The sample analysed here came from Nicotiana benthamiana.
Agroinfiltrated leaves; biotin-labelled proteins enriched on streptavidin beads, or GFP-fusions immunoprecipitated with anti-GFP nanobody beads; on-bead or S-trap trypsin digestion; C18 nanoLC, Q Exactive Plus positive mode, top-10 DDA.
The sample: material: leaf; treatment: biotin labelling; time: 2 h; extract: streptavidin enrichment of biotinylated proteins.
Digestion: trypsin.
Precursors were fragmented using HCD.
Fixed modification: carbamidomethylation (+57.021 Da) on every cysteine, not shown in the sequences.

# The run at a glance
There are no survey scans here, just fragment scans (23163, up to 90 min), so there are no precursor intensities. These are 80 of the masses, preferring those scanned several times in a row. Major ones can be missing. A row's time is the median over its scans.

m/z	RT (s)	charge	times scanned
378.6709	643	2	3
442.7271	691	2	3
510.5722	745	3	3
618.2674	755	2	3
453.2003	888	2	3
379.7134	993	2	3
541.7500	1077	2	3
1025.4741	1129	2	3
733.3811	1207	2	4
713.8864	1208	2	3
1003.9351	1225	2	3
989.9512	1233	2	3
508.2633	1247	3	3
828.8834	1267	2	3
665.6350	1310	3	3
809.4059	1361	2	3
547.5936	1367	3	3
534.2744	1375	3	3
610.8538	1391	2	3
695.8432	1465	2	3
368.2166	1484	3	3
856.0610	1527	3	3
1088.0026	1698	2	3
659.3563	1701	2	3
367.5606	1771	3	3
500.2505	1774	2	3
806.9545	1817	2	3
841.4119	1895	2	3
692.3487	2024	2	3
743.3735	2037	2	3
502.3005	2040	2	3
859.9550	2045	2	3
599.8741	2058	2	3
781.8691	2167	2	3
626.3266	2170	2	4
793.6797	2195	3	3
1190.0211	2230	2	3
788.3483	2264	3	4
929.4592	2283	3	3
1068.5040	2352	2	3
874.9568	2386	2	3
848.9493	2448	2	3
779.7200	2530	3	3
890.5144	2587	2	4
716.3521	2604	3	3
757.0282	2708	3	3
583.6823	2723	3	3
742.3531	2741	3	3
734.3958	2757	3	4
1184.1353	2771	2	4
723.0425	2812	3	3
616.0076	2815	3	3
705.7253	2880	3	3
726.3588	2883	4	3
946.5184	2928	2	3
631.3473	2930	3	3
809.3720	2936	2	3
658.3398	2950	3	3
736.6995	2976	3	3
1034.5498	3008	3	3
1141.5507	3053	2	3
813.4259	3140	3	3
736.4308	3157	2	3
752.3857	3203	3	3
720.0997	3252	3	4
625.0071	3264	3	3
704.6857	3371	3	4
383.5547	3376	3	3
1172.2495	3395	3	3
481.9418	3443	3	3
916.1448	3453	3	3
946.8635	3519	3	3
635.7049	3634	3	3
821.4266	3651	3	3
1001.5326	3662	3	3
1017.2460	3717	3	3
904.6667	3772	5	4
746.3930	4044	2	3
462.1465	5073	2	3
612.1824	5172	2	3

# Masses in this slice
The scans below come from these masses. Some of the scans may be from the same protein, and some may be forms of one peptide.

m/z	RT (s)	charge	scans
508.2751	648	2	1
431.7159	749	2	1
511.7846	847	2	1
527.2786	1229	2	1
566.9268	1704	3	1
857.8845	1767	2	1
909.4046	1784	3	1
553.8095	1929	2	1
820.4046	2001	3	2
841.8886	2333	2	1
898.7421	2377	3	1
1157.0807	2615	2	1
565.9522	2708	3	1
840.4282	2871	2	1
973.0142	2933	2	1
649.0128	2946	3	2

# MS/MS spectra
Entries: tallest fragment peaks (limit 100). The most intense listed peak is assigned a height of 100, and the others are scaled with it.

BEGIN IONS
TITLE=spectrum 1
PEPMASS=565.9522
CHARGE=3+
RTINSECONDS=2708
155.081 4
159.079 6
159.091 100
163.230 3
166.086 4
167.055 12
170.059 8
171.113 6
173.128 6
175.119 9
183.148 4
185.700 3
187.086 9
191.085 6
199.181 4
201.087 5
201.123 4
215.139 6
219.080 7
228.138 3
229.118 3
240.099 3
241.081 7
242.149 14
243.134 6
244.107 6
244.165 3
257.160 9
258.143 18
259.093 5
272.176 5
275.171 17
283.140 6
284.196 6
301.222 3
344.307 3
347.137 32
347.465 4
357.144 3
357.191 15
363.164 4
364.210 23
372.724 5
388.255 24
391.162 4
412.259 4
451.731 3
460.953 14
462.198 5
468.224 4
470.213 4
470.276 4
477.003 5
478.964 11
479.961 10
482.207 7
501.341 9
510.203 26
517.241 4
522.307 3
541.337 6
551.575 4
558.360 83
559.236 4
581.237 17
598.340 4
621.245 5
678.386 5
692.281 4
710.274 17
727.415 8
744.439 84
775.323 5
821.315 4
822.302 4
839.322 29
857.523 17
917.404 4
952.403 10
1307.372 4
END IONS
Match: M[Oxidation]AQYAEELWGLLQK
Est. probability: 99%
Next best: none close
Source protein: ferredoxin--NADP(+) reductase (A0A481NUV9, Nicotiana benthamiana)
Explained peaks:
275.17 y2
388.26 y3
501.34 y4
558.36 y5
744.44 y6
372.72 y6++
857.52 y7
219.08 b2
347.14 b3
510.20 b4
581.24 b5
710.27 b6
839.32 b7
952.40 b8
257.16 y2-H2O
258.14 y2-NH3
541.34 y5-NH3
727.42 y6-NH3
364.21 y6-NH3++
155.08 b2-CH4SO
283.14 b3-CH4SO
517.24 b5-CH4SO
775.32 b7-CH4SO
821.32 b7-H2O
822.30 b7-NH3
191.09 a2
482.21 a4
171.11 internal GL
201.09 internal AE
215.14 internal EL-CO
241.08 internal EE-H2O
242.15 internal LQ
243.13 internal EL
244.11 internal WG
259.09 internal EE
284.20 internal GLL
357.19 internal LWG
363.16 internal AQY
470.28 internal LWGL
159.09 imm. W

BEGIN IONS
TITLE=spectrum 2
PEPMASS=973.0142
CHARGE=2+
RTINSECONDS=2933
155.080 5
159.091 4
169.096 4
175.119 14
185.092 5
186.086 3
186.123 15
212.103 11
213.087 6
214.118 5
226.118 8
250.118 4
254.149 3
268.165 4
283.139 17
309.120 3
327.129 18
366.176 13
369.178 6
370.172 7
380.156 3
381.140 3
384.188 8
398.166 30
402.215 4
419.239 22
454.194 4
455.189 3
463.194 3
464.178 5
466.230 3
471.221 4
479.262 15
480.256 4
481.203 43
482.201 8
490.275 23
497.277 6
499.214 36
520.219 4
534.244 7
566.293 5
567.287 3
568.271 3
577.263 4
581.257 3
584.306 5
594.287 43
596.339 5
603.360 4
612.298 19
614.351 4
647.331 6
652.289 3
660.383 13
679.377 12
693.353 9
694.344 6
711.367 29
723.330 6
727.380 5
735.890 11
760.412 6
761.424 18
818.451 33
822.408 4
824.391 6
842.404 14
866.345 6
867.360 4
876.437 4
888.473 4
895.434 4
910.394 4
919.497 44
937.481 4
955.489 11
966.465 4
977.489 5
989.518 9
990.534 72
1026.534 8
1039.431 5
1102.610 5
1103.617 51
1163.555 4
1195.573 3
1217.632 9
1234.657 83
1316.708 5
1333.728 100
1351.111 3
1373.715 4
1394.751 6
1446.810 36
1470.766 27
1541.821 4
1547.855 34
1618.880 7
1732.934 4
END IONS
Match: DPNATIVMLATGTGIAPFR
Est. probability: 99%
Next best: none close
Source protein: ferredoxin--NADP(+) reductase (A0A481NUV9, Nicotiana benthamiana)
Explained peaks:
175.12 y1
419.24 y3
490.28 y4
603.36 y5
660.38 y6
761.42 y7
818.45 y8
919.50 y9
990.53 y10
1103.62 y11
1234.66 y12
1333.73 y13
1446.81 y14
1547.86 y15
1732.93 y17
213.09 b2
327.13 b3
398.17 b4
499.21 b5
612.30 b6
711.37 b7
842.40 b8
955.49 b9
1026.53 b10
402.22 y3-NH3
1217.63 y12-NH3
1316.71 y13-NH3
309.12 b3-H2O
380.16 b4-H2O
381.14 b4-NH3
481.20 b5-H2O
594.29 b6-H2O
693.35 b7-H2O
694.34 b7-NH3
824.39 b8-H2O
937.48 b9-H2O
185.09 a2
370.17 a4
471.22 a5
584.31 a6
169.10 internal AP
186.09 internal NA
212.10 internal PN
283.14 internal PNA
384.19 internal PNAT
596.34 internal PNATIV

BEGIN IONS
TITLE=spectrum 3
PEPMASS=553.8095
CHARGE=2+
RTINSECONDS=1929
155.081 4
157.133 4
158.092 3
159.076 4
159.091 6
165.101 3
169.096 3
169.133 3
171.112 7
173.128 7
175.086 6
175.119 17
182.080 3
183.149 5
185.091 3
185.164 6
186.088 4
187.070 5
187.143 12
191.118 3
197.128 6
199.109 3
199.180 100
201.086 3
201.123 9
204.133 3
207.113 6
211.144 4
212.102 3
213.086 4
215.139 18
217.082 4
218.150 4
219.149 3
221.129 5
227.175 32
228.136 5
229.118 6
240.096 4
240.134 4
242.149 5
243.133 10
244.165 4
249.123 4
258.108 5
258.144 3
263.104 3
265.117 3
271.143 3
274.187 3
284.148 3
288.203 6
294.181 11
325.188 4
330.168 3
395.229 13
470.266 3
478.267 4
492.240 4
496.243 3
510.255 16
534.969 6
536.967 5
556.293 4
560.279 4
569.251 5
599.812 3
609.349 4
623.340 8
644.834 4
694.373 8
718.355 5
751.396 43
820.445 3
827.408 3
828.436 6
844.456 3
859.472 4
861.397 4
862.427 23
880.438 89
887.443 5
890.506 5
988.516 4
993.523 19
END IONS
Match: LLEGALDTFK
Est. probability: 99%
Next best: none close
Source protein: 6,7-dimethyl-8-ribityllumazine synthase (LOC104215837, A0A1U7VNY4, Nicotiana sylvestris)
Explained peaks:
294.18 y2
395.23 y3
510.26 y4
623.34 y5
694.37 y6
751.40 y7
880.44 y8
993.52 y9
227.18 b2
492.24 y4-H2O
862.43 y8-H2O
199.18 a2
159.08 internal EG-CO
187.07 internal EG
201.12 internal LD-CO
215.14 internal LE-CO
217.08 internal DT
221.13 internal TF-CO
229.12 internal LD
240.10 internal EGA-H2O
242.15 internal GAL
243.13 internal LE
249.12 internal TF
258.11 internal EGA
330.17 internal LDT

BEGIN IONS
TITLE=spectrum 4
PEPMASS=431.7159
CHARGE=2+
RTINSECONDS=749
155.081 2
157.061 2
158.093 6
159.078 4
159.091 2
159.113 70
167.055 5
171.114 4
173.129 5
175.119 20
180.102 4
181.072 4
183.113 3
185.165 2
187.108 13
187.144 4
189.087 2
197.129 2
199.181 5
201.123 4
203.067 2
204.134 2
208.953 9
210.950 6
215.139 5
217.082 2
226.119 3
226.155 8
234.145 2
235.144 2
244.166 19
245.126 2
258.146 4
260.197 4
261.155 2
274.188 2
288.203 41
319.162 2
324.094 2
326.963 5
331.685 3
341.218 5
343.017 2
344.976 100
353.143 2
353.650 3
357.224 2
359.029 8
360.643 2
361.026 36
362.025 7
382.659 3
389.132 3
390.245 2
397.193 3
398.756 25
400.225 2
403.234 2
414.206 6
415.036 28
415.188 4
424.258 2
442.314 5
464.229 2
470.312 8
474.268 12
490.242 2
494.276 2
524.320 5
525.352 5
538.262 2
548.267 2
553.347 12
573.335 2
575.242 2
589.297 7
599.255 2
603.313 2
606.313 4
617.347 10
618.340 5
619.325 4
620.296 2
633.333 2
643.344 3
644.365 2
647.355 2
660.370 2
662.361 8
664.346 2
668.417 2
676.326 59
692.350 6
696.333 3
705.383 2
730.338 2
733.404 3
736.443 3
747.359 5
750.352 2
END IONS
Match: SVSDADIR
Est. probability: 99%
Next best: none close
Source protein: Cell division cycle protein 48 homolog (LOC104234846, A0A1U7XJW5, Nicotiana sylvestris)
Explained peaks:
175.12 y1
288.20 y2
403.23 y3
474.27 y4
589.30 y5
676.33 y6
187.11 b2
158.09 y1-NH3
159.11 a2
389.13 internal SDAD

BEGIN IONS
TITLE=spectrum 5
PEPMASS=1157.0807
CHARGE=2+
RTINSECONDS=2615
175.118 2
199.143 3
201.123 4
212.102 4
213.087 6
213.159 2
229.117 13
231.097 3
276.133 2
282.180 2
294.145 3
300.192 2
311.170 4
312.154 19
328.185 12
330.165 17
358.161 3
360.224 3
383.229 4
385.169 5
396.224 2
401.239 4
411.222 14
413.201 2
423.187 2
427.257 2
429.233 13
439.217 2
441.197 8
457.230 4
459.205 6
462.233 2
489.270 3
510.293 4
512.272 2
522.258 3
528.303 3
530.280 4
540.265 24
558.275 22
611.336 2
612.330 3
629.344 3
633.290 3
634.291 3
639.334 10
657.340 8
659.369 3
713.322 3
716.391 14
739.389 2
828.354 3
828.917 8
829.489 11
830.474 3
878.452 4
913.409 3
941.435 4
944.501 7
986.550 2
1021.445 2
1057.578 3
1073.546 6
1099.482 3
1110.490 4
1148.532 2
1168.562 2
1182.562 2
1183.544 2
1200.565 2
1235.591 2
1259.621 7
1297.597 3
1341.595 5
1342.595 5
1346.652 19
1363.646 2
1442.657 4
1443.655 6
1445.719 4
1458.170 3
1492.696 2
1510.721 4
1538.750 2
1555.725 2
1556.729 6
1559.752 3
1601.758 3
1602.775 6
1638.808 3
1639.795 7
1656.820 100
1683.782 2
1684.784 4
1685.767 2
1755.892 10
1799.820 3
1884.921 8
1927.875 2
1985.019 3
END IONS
Match: ETVVEVPNVSWEDIGGLENVK
Est. probability: 99%
Next best: none close
Source protein: Cell division cycle protein 48 homolog (LOC104234846, A0A1U7XJW5, Nicotiana sylvestris)
Explained peaks:
360.22 y3
489.27 y4
659.37 y6
716.39 y7
944.50 y9
1073.55 y10
1259.62 y11
1346.65 y12
1445.72 y13
1559.75 y14
1656.82 y15
828.92 y15++
1755.89 y16
878.45 y16++
1884.92 y17
231.10 b2
330.17 b3
429.23 b4
558.28 b5
657.34 b6
1638.81 y15-H2O
1639.80 y15-NH3
213.09 b2-H2O
312.15 b3-H2O
411.22 b4-H2O
540.27 b5-H2O
639.33 b6-H2O
401.24 a4
530.28 a5
629.34 a6
199.14 internal VV
201.12 internal TV
212.10 internal PN
229.12 internal VE
282.18 internal TVV-H2O
300.19 internal TVV
311.17 internal VPN
328.19 internal VVE
358.16 internal EDI
427.26 internal VVEV
713.32 internal PNVSWE

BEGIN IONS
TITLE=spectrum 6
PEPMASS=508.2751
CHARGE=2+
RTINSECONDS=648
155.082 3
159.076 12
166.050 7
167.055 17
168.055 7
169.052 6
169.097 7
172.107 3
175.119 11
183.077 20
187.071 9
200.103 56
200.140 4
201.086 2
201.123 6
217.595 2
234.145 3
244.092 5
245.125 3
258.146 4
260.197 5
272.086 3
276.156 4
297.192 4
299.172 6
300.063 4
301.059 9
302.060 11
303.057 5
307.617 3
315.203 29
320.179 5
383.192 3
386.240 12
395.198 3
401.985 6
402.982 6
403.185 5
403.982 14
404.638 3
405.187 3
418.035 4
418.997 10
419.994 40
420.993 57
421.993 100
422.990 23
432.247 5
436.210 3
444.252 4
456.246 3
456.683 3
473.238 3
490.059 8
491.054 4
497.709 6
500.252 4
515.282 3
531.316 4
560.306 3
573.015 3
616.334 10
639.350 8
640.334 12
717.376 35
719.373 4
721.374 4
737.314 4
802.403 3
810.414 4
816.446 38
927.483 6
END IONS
Match: AQVTTEAPAK
Est. probability: 99%
Next best: none close
Source protein: ferredoxin--NADP(+) reductase (A0A481NUV9, Nicotiana benthamiana)
Explained peaks:
315.20 y3
386.24 y4
515.28 y5
258.15 y5++
616.33 y6
717.38 y7
816.45 y8
200.10 b2
299.17 b3
200.14 y2-H2O
201.12 y2-NH3
297.19 y3-H2O
927.48 y9-NH3
183.08 b2-NH3
383.19 b4-NH3
172.11 a2
403.19 internal TTEA

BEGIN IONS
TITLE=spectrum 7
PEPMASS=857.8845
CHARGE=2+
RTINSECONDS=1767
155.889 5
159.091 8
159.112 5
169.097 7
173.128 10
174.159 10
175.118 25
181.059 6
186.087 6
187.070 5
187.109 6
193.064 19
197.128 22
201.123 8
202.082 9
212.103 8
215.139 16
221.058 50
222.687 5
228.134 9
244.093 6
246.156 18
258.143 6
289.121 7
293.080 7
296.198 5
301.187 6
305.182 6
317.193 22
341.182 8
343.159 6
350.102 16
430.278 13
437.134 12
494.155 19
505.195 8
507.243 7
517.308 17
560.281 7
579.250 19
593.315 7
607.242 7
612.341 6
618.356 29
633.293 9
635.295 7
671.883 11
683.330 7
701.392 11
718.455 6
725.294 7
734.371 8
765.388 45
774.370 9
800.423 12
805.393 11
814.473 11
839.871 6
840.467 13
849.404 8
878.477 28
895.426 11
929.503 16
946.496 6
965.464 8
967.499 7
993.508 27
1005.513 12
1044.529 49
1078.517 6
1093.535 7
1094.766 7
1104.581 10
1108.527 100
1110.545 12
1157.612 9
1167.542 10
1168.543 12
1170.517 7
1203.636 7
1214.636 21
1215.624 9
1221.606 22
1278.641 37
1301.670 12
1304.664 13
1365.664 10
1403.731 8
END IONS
Match: GM[Dioxidation]ESGIDDIM[Oxidation]TSLAAR
Est. probability: 90%
Next best: none close
Source protein: ferredoxin--NADP(+) reductase (A0A481NUV9, Nicotiana benthamiana)
Explained peaks:
175.12 y1
246.16 y2
317.19 y3
430.28 y4
517.31 y5
618.36 y6
765.39 y7
878.48 y8
993.51 y9
1108.53 y10
1221.61 y11
1278.64 y12
1365.66 y13
683.33 y13++
221.06 b2
350.10 b3
437.13 b4
494.16 b5
607.24 b6
701.39 y7-CH4SO
814.47 y8-CH4SO
929.50 y9-CH4SO
1044.53 y10-CH4SO
1157.61 y11-CH4SO
1214.64 y12-CH4SO
1301.67 y13-CH4SO
193.06 a2
173.13 internal SL-CO
201.12 internal SL
258.14 internal SGI
293.08 internal M[Dioxidation]E

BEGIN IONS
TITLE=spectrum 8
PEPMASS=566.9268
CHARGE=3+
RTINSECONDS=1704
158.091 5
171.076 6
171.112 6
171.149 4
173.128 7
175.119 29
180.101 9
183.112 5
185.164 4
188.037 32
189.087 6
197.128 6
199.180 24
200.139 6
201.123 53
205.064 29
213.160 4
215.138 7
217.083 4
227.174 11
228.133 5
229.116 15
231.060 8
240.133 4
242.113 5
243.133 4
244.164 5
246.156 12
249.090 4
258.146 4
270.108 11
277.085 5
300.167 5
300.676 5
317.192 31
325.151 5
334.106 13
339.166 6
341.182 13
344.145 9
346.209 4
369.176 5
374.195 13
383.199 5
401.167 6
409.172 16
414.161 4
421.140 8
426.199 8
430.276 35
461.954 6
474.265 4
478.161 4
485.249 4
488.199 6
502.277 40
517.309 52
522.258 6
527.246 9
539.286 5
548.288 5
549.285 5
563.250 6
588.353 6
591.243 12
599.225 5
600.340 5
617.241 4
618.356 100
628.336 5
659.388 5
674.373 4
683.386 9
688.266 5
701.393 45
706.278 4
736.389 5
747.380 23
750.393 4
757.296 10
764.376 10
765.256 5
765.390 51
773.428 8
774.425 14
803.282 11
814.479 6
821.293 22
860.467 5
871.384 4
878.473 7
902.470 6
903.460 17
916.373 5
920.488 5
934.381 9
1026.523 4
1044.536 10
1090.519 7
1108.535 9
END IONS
Against scan 7, this peptide measures about 16.00 Da lighter. Shared peaks include scan 7's y2, y3, y4, y5, y6, y7, y8 and y10. Shifted by that mass: scan 7's b2 to 205.06, b3 to 334.11, b4 to 421.14, b5 to 478.16, b6 to 591.24.
Match: GM[Oxidation]ESGIDDIM[Oxidation]TSLAAR
Est. probability: 99%
Next best: none close
Source protein: ferredoxin--NADP(+) reductase (A0A481NUV9, Nicotiana benthamiana)
Explained peaks:
175.12 y1
246.16 y2
317.19 y3
430.28 y4
517.31 y5
618.36 y6
765.39 y7
383.20 y7++
878.47 y8
1108.54 y10
205.06 b2
334.11 b3
421.14 b4
478.16 b5
591.24 b6
821.29 b8
934.38 b9
158.09 y1-NH3
300.17 y3-NH3
600.34 y6-H2O
300.68 y6-H2O++
701.39 y7-CH4SO
747.38 y7-H2O
374.20 y7-H2O++
814.48 y8-CH4SO
860.47 y8-H2O
1044.54 y10-CH4SO
1090.52 y10-H2O
270.11 b3-CH4SO
414.16 b5-CH4SO
527.25 b6-CH4SO
688.27 b7-H2O
757.30 b8-CH4SO
803.28 b8-H2O
916.37 b9-H2O
563.25 a6
171.08 internal TS-H2O
171.11 internal GI
173.13 internal SL-CO
183.11 internal SL-H2O
189.09 internal TS
201.12 internal SL
217.08 internal ES
229.12 internal ID
231.06 internal DD
240.13 internal SGI-H2O
249.09 internal M[Oxidation]T
258.15 internal SGI
277.09 internal M[Oxidation]E
344.15 internal IDD
401.17 internal GIDD

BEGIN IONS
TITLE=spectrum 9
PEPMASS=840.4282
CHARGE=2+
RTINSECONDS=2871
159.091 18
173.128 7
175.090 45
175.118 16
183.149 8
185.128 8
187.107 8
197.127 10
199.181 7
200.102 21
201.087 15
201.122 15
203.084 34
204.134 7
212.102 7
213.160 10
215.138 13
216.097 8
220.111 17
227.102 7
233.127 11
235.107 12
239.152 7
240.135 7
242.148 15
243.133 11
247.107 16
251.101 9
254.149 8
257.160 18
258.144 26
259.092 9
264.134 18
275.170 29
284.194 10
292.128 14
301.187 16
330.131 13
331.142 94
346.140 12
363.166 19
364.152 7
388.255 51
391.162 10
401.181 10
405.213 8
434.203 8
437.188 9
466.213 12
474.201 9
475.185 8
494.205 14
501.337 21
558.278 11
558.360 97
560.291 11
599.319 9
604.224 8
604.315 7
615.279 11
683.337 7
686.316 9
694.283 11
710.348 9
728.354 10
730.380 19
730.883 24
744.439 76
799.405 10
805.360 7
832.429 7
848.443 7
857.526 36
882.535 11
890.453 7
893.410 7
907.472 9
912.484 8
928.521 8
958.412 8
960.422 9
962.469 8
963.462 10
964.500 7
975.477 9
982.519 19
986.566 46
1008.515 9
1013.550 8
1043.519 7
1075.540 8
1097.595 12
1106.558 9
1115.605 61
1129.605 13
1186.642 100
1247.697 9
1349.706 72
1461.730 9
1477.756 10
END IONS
Relative to scan 1, this peptide measures about 15.99 Da lighter. Recurring here: scan 1's y2, y3, y4, y5, y6 and y7. Shifted by that mass: scan 1's b2 to 203.08, b3 to 331.14, b4 to 494.21, b6 to 694.28.
Match: MAQYAEELWGLLQK
Est. probability: 99%
Next best: none close
Source protein: ferredoxin--NADP(+) reductase (A0A481NUV9, Nicotiana benthamiana)
Explained peaks:
275.17 y2
388.26 y3
501.34 y4
558.36 y5
744.44 y6
857.53 y7
986.57 y8
1115.61 y9
1186.64 y10
1349.71 y11
1477.76 y12
203.08 b2
331.14 b3
494.21 b4
694.28 b6
257.16 y2-H2O
258.14 y2-NH3
1097.60 y9-H2O
730.38 y12-H2O++
175.09 a2
466.21 a4
200.10 internal AQ
201.09 internal AE
215.14 internal EL-CO
235.11 internal YA
242.15 internal LQ
243.13 internal EL
259.09 internal EE
264.13 internal QY-CO
284.19 internal GLL
292.13 internal QY
330.13 internal AEE
346.14 internal YAE-H2O
363.17 internal AQY
364.15 internal YAE
434.20 internal AQYA
159.09 imm. W
730.88 y12-H2O++ 13C

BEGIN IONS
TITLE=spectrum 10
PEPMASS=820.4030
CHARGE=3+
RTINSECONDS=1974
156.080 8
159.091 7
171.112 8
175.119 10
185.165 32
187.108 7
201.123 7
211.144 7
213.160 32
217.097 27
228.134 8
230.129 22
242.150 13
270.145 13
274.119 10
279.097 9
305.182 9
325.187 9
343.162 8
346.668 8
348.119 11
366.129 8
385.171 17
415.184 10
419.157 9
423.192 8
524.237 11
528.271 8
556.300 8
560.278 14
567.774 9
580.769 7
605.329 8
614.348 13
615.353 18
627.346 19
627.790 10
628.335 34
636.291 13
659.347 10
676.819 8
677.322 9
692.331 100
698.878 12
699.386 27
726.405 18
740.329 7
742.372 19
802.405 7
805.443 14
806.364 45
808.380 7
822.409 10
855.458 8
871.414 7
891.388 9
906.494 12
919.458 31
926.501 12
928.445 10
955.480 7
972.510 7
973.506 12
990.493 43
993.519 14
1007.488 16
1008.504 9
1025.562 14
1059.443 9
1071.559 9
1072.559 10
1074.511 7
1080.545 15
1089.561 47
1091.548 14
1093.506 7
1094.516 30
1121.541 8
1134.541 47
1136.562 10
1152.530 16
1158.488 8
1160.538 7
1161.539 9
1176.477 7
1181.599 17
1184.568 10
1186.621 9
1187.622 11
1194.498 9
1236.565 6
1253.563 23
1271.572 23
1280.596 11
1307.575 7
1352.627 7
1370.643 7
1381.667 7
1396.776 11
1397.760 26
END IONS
Match: LVVDEAVNDDNSVVALNPATM[Oxidation]EK
Est. probability: 99%
Next best: none close
Source protein: Cell division cycle protein 48 homolog (LOC104234846, A0A1U7XJW5, Nicotiana sylvestris)
Explained peaks:
423.19 y3
524.24 y4
692.33 y6
346.67 y6++
806.36 y7
919.46 y8
990.49 y9
1089.56 y10
213.16 b2
556.30 b5
726.41 b7
955.48 b9
1271.57 b12
1370.64 b13
628.34 y6-CH4SO
742.37 y7-CH4SO
855.46 y8-CH4SO
926.50 y9-CH4SO
1025.56 y10-CH4SO
1071.56 y10-H2O
1253.56 b12-H2O
1352.63 b13-H2O
185.17 a2
270.15 internal PAT
325.19 internal LNP
415.18 internal VDEA
1072.56 y10-H2O 13C

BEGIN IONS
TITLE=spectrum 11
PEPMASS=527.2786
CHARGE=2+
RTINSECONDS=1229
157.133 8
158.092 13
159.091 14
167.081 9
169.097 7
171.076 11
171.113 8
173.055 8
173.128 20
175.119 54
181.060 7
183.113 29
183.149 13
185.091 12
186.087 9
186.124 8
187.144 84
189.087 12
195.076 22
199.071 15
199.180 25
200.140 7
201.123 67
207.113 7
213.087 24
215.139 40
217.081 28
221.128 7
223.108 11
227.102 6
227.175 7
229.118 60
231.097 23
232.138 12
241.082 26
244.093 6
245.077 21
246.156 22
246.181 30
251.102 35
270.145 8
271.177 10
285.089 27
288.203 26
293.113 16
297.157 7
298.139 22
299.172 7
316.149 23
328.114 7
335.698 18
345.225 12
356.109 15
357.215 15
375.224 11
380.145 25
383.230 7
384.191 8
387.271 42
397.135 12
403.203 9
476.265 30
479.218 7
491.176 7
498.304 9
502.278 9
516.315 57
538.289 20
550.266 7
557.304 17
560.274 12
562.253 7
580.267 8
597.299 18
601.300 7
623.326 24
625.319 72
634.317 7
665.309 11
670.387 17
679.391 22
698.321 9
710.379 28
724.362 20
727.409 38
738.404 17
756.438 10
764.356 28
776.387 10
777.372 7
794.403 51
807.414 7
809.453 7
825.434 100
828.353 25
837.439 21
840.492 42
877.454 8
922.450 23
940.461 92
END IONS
Match: LDSISYEVK
Est. probability: 99%
Next best: none close
Source protein: Pathogenesis-related protein STH-2-like (LOC107770326, A0A1S3XZH5, Nicotiana tabacum)
Explained peaks:
246.18 y2
375.22 y3
538.29 y4
625.32 y5
738.40 y6
825.43 y7
940.46 y8
229.12 b2
316.15 b3
357.22 y3-H2O
922.45 y8-H2O
298.14 b3-H2O
201.12 a2
380.15 internal SYE

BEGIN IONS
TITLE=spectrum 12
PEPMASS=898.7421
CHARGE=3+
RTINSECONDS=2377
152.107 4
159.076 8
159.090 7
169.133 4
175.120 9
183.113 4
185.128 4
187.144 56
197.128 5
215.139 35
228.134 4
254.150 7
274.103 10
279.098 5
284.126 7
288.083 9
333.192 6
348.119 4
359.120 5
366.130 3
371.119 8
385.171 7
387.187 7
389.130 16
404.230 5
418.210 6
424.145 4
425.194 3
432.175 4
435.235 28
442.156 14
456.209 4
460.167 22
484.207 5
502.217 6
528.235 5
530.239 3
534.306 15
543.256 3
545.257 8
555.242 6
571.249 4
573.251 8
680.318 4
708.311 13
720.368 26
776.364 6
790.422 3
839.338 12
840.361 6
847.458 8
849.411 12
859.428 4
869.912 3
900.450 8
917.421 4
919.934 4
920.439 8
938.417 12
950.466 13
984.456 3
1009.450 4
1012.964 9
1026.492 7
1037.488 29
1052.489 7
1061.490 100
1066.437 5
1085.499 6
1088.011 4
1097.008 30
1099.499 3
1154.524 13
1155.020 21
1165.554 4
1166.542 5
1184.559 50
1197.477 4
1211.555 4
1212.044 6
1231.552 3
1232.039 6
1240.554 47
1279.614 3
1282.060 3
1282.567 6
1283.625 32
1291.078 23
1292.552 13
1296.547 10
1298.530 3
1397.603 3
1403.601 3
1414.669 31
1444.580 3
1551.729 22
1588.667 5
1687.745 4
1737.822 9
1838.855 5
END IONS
Match: ITGDDAPGETWHMVFSTEGEVPYR
Est. probability: 99%
Next best: none close
Source protein: ferredoxin--NADP(+) reductase (A0A481NUV9, Nicotiana benthamiana)
Explained peaks:
175.12 y1
435.24 y3
534.31 y4
720.37 y6
849.41 y7
950.47 y8
1037.49 y9
1184.56 y10
1283.63 y11
1414.67 y12
1551.73 y13
776.36 y13++
1737.82 y14
1838.86 y15
919.93 y15++
984.46 y16++
1012.96 y17++
1061.49 y18++
1097.01 y19++
1154.52 y20++
1212.04 y21++
1240.55 y22++
1291.08 y23++
215.14 b2
387.19 b4
502.22 b5
573.25 b6
418.21 y3-NH3
1166.54 y10-H2O
1052.49 y18-H2O++
1088.01 y19-H2O++
1231.55 y22-H2O++
1232.04 y22-NH3++
1282.06 y23-H2O++
1282.57 y23-NH3++
197.13 b2-H2O
254.15 b3-H2O
484.21 b5-H2O
555.24 b6-H2O
187.14 a2
545.26 a6
159.08 internal TG
274.10 internal TGD
284.13 internal DAP
288.08 internal GDD
359.12 internal GDDA
385.17 internal PGET
389.13 internal TGDD
425.19 internal TWH
571.25 internal PGETW
708.31 internal PGETWH
159.09 imm. W
920.44 y15++ 13C
1155.02 y20++ 13C

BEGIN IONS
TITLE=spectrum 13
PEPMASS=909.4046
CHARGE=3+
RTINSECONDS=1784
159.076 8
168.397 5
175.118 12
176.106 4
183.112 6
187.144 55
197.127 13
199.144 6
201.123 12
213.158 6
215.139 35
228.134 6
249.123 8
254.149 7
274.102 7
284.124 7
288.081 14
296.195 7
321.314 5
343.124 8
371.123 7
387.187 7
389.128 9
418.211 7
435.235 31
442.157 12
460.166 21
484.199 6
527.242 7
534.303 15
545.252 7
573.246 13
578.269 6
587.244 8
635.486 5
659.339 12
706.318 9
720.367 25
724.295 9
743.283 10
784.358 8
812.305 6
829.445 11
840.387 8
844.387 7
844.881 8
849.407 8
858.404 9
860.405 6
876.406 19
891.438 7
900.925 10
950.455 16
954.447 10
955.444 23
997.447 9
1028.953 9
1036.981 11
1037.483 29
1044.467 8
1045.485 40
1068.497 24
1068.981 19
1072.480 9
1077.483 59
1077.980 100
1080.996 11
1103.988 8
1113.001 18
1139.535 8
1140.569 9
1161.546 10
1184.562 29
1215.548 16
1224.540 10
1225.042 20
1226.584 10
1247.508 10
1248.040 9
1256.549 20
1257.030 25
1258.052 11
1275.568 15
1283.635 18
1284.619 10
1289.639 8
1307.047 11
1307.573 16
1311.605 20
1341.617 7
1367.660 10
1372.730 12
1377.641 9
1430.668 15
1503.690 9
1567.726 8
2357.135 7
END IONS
Compared with scan 12, this peptide measures about 31.99 Da heavier. Recurring here: that scan's y3, y4, y6, y7, y8, y9, y10 and y11. Moved by the same mass, divided by the ion's charge: that scan's y17++ to 1028.95, y18++ to 1077.48, y19++ to 1113.00, y22++ to 1256.55, y23++ to 1307.05.
Match: ITGDDAPGETW[Oxidation]HM[Oxidation]VFSTEGEVPYR
Est. probability: 60%
Next best: ITGDDAP[Oxidation]GETWHM[Oxidation]VFSTEGEVPYR, 10%
Source protein: ferredoxin--NADP(+) reductase (A0A481NUV9, Nicotiana benthamiana), if the peptide is right
Explained peaks, taking the likeliest candidate:
175.12 y1
435.24 y3
534.30 y4
720.37 y6
849.41 y7
950.46 y8
1037.48 y9
1184.56 y10
1283.64 y11
1430.67 y12
1567.73 y13
784.36 y13++
1028.95 y17++
1077.48 y18++
1113.00 y19++
1256.55 y22++
1307.05 y23++
215.14 b2
387.19 b4
573.25 b6
418.21 y3-NH3
876.41 y14-H2O++
1045.49 y18-CH4SO++
1068.50 y18-H2O++
1068.98 y18-NH3++
1081.00 y19-CH4SO++
1103.99 y19-H2O++
1224.54 y22-CH4SO++
1248.04 y22-NH3++
197.13 b2-H2O
254.15 b3-H2O
484.20 b5-H2O
187.14 a2
545.25 a6
159.08 internal TG
274.10 internal TGD
284.12 internal DAP
288.08 internal GDD
389.13 internal TGDD
587.24 internal PGETW[Oxidation]
1077.98 y18++ 13C
1225.04 y22-CH4SO++ 13C

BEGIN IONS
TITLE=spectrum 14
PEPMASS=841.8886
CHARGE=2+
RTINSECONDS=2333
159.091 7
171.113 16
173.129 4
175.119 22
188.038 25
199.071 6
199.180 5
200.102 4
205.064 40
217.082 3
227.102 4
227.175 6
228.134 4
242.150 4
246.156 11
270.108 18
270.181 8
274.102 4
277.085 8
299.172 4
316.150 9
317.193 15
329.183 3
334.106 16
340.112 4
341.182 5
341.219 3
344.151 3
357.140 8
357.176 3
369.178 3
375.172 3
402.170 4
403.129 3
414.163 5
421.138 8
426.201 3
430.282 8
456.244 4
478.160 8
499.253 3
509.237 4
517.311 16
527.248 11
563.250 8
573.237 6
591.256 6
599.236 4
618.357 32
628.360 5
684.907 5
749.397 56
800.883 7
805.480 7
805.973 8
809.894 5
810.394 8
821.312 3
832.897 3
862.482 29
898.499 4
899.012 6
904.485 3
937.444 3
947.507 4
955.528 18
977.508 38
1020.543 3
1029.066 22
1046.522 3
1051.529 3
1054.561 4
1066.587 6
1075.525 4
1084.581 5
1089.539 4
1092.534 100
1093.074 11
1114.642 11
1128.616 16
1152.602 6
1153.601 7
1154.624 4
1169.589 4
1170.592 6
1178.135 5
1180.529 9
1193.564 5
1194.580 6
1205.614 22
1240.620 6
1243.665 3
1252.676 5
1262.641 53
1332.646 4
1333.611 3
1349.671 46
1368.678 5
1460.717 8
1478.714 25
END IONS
Against scan 8, the neutral mass is about 16.00 Da lighter. Recurring here: scan 8's b4, b5, y1, y2, y3, y4, y5 and y6. Moved by the same mass: scan 8's y7 to 749.40, y8 to 862.48, y10 to 1092.53.
Match: GM[Oxidation]ESGIDDIMTSLAAR
Est. probability: 99%
Next best: none close
Source protein: ferredoxin--NADP(+) reductase (A0A481NUV9, Nicotiana benthamiana)
Explained peaks:
175.12 y1
246.16 y2
317.19 y3
430.28 y4
517.31 y5
618.36 y6
749.40 y7
862.48 y8
977.51 y9
1092.53 y10
1205.61 y11
1262.64 y12
1349.67 y13
1478.71 y14
205.06 b2
334.11 b3
421.14 b4
478.16 b5
1332.65 y13-NH3
1460.72 y14-H2O
270.11 b3-CH4SO
357.14 b4-CH4SO
403.13 b4-H2O
414.16 b5-CH4SO
527.25 b6-CH4SO
573.24 b6-H2O
809.89 p-CH4SO++
171.11 internal GI
199.07 internal ES-H2O
217.08 internal ES
274.10 internal ESG
277.09 internal M[Oxidation]E
810.39 p-CH4SO++ 13C
Probably co-isolated: VSQGAADFEETLFIR (2+, m/z 841.93): y8 1054.56, y9 1169.59, y10 1240.62, y12 1368.68

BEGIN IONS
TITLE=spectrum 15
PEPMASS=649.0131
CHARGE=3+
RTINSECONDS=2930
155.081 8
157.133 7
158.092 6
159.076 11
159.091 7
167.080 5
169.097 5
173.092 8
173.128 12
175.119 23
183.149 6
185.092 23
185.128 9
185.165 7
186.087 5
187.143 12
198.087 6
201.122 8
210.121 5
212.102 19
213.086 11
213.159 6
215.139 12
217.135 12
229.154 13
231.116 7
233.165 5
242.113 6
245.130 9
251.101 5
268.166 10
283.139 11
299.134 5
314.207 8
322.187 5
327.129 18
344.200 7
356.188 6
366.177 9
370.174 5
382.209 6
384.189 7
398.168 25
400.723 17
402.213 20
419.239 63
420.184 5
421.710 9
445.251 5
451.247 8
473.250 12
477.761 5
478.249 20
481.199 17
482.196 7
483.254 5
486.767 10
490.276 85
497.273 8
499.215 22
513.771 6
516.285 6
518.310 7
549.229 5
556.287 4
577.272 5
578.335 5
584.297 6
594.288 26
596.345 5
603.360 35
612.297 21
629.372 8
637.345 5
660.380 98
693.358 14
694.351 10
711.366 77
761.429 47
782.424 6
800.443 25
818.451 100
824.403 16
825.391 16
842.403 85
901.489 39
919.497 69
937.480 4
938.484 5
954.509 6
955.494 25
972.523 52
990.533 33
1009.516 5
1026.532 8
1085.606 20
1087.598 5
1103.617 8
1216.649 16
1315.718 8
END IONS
The same neutral mass as scan 2, at another charge and at about the same time. The peaks in common include that scan's y4, y5, y6, y7, y8, y9, y10 and y11.
Match: DPNATIVMLATGTGIAPFR
Est. probability: 98%
Next best: none close
Source protein: ferredoxin--NADP(+) reductase (A0A481NUV9, Nicotiana benthamiana)
Explained peaks:
175.12 y1
322.19 y2
419.24 y3
210.12 y3++
490.28 y4
603.36 y5
660.38 y6
761.43 y7
818.45 y8
919.50 y9
990.53 y10
1103.62 y11
213.09 b2
327.13 b3
398.17 b4
499.22 b5
612.30 b6
711.37 b7
842.40 b8
955.49 b9
1026.53 b10
158.09 y1-NH3
402.21 y3-NH3
473.25 y4-NH3
800.44 y8-H2O
400.72 y8-H2O++
901.49 y9-H2O
451.25 y9-H2O++
972.52 y10-H2O
486.77 y10-H2O++
1085.61 y11-H2O
1216.65 y12-H2O
1315.72 y13-H2O
481.20 b5-H2O
594.29 b6-H2O
693.36 b7-H2O
937.48 b9-H2O
185.09 a2
299.13 a3
370.17 a4
155.08 internal AT-H2O
157.13 internal LA-CO
159.08 internal TG
169.10 internal AP
173.09 internal AT
185.13 internal LA
185.17 internal IV-CO
186.09 internal NA
187.14 internal TI-CO
212.10 internal PN
213.16 internal IV
215.14 internal TI
217.14 internal ML-CO
231.12 internal VM
245.13 internal ML
283.14 internal PNA
314.21 internal TIV
344.20 internal IVM
384.19 internal PNAT
497.27 internal PNATI
938.48 b9-H2O 13C

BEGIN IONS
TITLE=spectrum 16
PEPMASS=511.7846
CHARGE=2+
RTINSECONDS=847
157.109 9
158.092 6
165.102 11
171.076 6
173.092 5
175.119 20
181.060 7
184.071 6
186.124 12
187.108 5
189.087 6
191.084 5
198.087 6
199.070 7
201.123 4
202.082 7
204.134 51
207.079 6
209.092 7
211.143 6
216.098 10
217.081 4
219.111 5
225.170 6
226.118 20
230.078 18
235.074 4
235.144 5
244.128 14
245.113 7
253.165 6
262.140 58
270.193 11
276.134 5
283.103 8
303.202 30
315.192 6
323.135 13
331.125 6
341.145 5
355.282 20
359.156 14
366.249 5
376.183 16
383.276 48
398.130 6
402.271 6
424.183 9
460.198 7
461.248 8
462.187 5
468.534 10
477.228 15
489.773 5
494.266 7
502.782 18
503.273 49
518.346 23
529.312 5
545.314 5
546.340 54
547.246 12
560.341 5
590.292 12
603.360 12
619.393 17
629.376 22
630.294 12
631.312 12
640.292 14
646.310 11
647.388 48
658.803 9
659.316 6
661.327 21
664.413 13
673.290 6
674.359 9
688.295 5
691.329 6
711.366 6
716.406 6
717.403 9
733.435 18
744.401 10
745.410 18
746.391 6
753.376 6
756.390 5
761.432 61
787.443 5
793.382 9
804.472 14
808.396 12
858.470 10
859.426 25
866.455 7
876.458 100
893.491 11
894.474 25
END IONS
Match: RLIYTNDK
Est. probability: 99%
Next best: none close
Source protein: ferredoxin--NADP(+) reductase (A0A481NUV9, Nicotiana benthamiana)
Explained peaks:
262.14 y2
376.18 y3
477.23 y4
640.29 y5
753.38 y6
866.46 y7
270.19 b2
383.28 b3
546.34 b4
647.39 b5
761.43 b6
876.46 b7
244.13 y2-H2O
245.11 y2-NH3
359.16 y3-NH3
253.17 b2-NH3
366.25 b3-NH3
529.31 b4-NH3
629.38 b5-H2O
315.19 b5-H2O++
744.40 b6-NH3
859.43 b7-NH3
355.28 a3
518.35 a4
619.39 a5
733.44 a6
502.78 p-H2O++
503.27 p-NH3++
198.09 internal TN-H2O
202.08 internal ND-CO
216.10 internal TN
230.08 internal ND
331.13 internal TND

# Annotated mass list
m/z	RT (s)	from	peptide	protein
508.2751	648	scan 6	AQVTTEAPAK	ferredoxin--NADP(+) reductase (A0A481NUV9)
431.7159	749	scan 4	SVSDADIR	Cell division cycle protein 48 homolog (A0A1U7XJW5)
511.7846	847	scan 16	RLIYTNDK	ferredoxin--NADP(+) reductase (A0A481NUV9)
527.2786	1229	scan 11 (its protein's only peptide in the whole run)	LDSISYEVK	Pathogenesis-related protein STH-2-like (A0A1S3XZH5) (rests on one peptide)
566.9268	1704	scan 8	GM[Oxidation]ESGIDDIM[Oxidation]TSLAAR	ferredoxin--NADP(+) reductase (A0A481NUV9)
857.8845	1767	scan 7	GM[Dioxidation]ESGIDDIM[Oxidation]TSLAAR	ferredoxin--NADP(+) reductase (A0A481NUV9)
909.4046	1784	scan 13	ITGDDAPGETW[Oxidation]HM[Oxidation]VFSTEGEVPYR (uncertain)	ferredoxin--NADP(+) reductase (A0A481NUV9), if the peptide is right
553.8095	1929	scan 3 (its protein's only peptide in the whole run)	LLEGALDTFK	6,7-dimethyl-8-ribityllumazine synthase (A0A1U7VNY4) (rests on one peptide)
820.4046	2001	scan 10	LVVDEAVNDDNSVVALNPATM[Oxidation]EK	Cell division cycle protein 48 homolog (A0A1U7XJW5)
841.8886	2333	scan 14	GM[Oxidation]ESGIDDIMTSLAAR	ferredoxin--NADP(+) reductase (A0A481NUV9)
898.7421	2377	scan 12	ITGDDAPGETWHMVFSTEGEVPYR	ferredoxin--NADP(+) reductase (A0A481NUV9)
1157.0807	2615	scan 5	ETVVEVPNVSWEDIGGLENVK	Cell division cycle protein 48 homolog (A0A1U7XJW5)
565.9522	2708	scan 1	M[Oxidation]AQYAEELWGLLQK	ferredoxin--NADP(+) reductase (A0A481NUV9)
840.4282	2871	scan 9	MAQYAEELWGLLQK	ferredoxin--NADP(+) reductase (A0A481NUV9)
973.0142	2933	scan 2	DPNATIVMLATGTGIAPFR	ferredoxin--NADP(+) reductase (A0A481NUV9)
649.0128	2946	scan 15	DPNATIVMLATGTGIAPFR	ferredoxin--NADP(+) reductase (A0A481NUV9)

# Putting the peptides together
- Scans 1, 2, 6, 7, 8, 9, 12, 14, 15 and 16: 6 peptides of ferredoxin--NADP(+) reductase (A0A481NUV9, Nicotiana benthamiana). These scans cover residues 54-63, 96-119, 165-172, 208-226, 299-312 and 324-339 of its 362 residues. Scan 13 may belong here too.
- Scans 4, 5 and 10: 3 peptides of Cell division cycle protein 48 homolog (LOC104234846, A0A1U7XJW5, Nicotiana sylvestris). These scans cover residues 31-53, 470-490 and 750-757 of its 805 residues.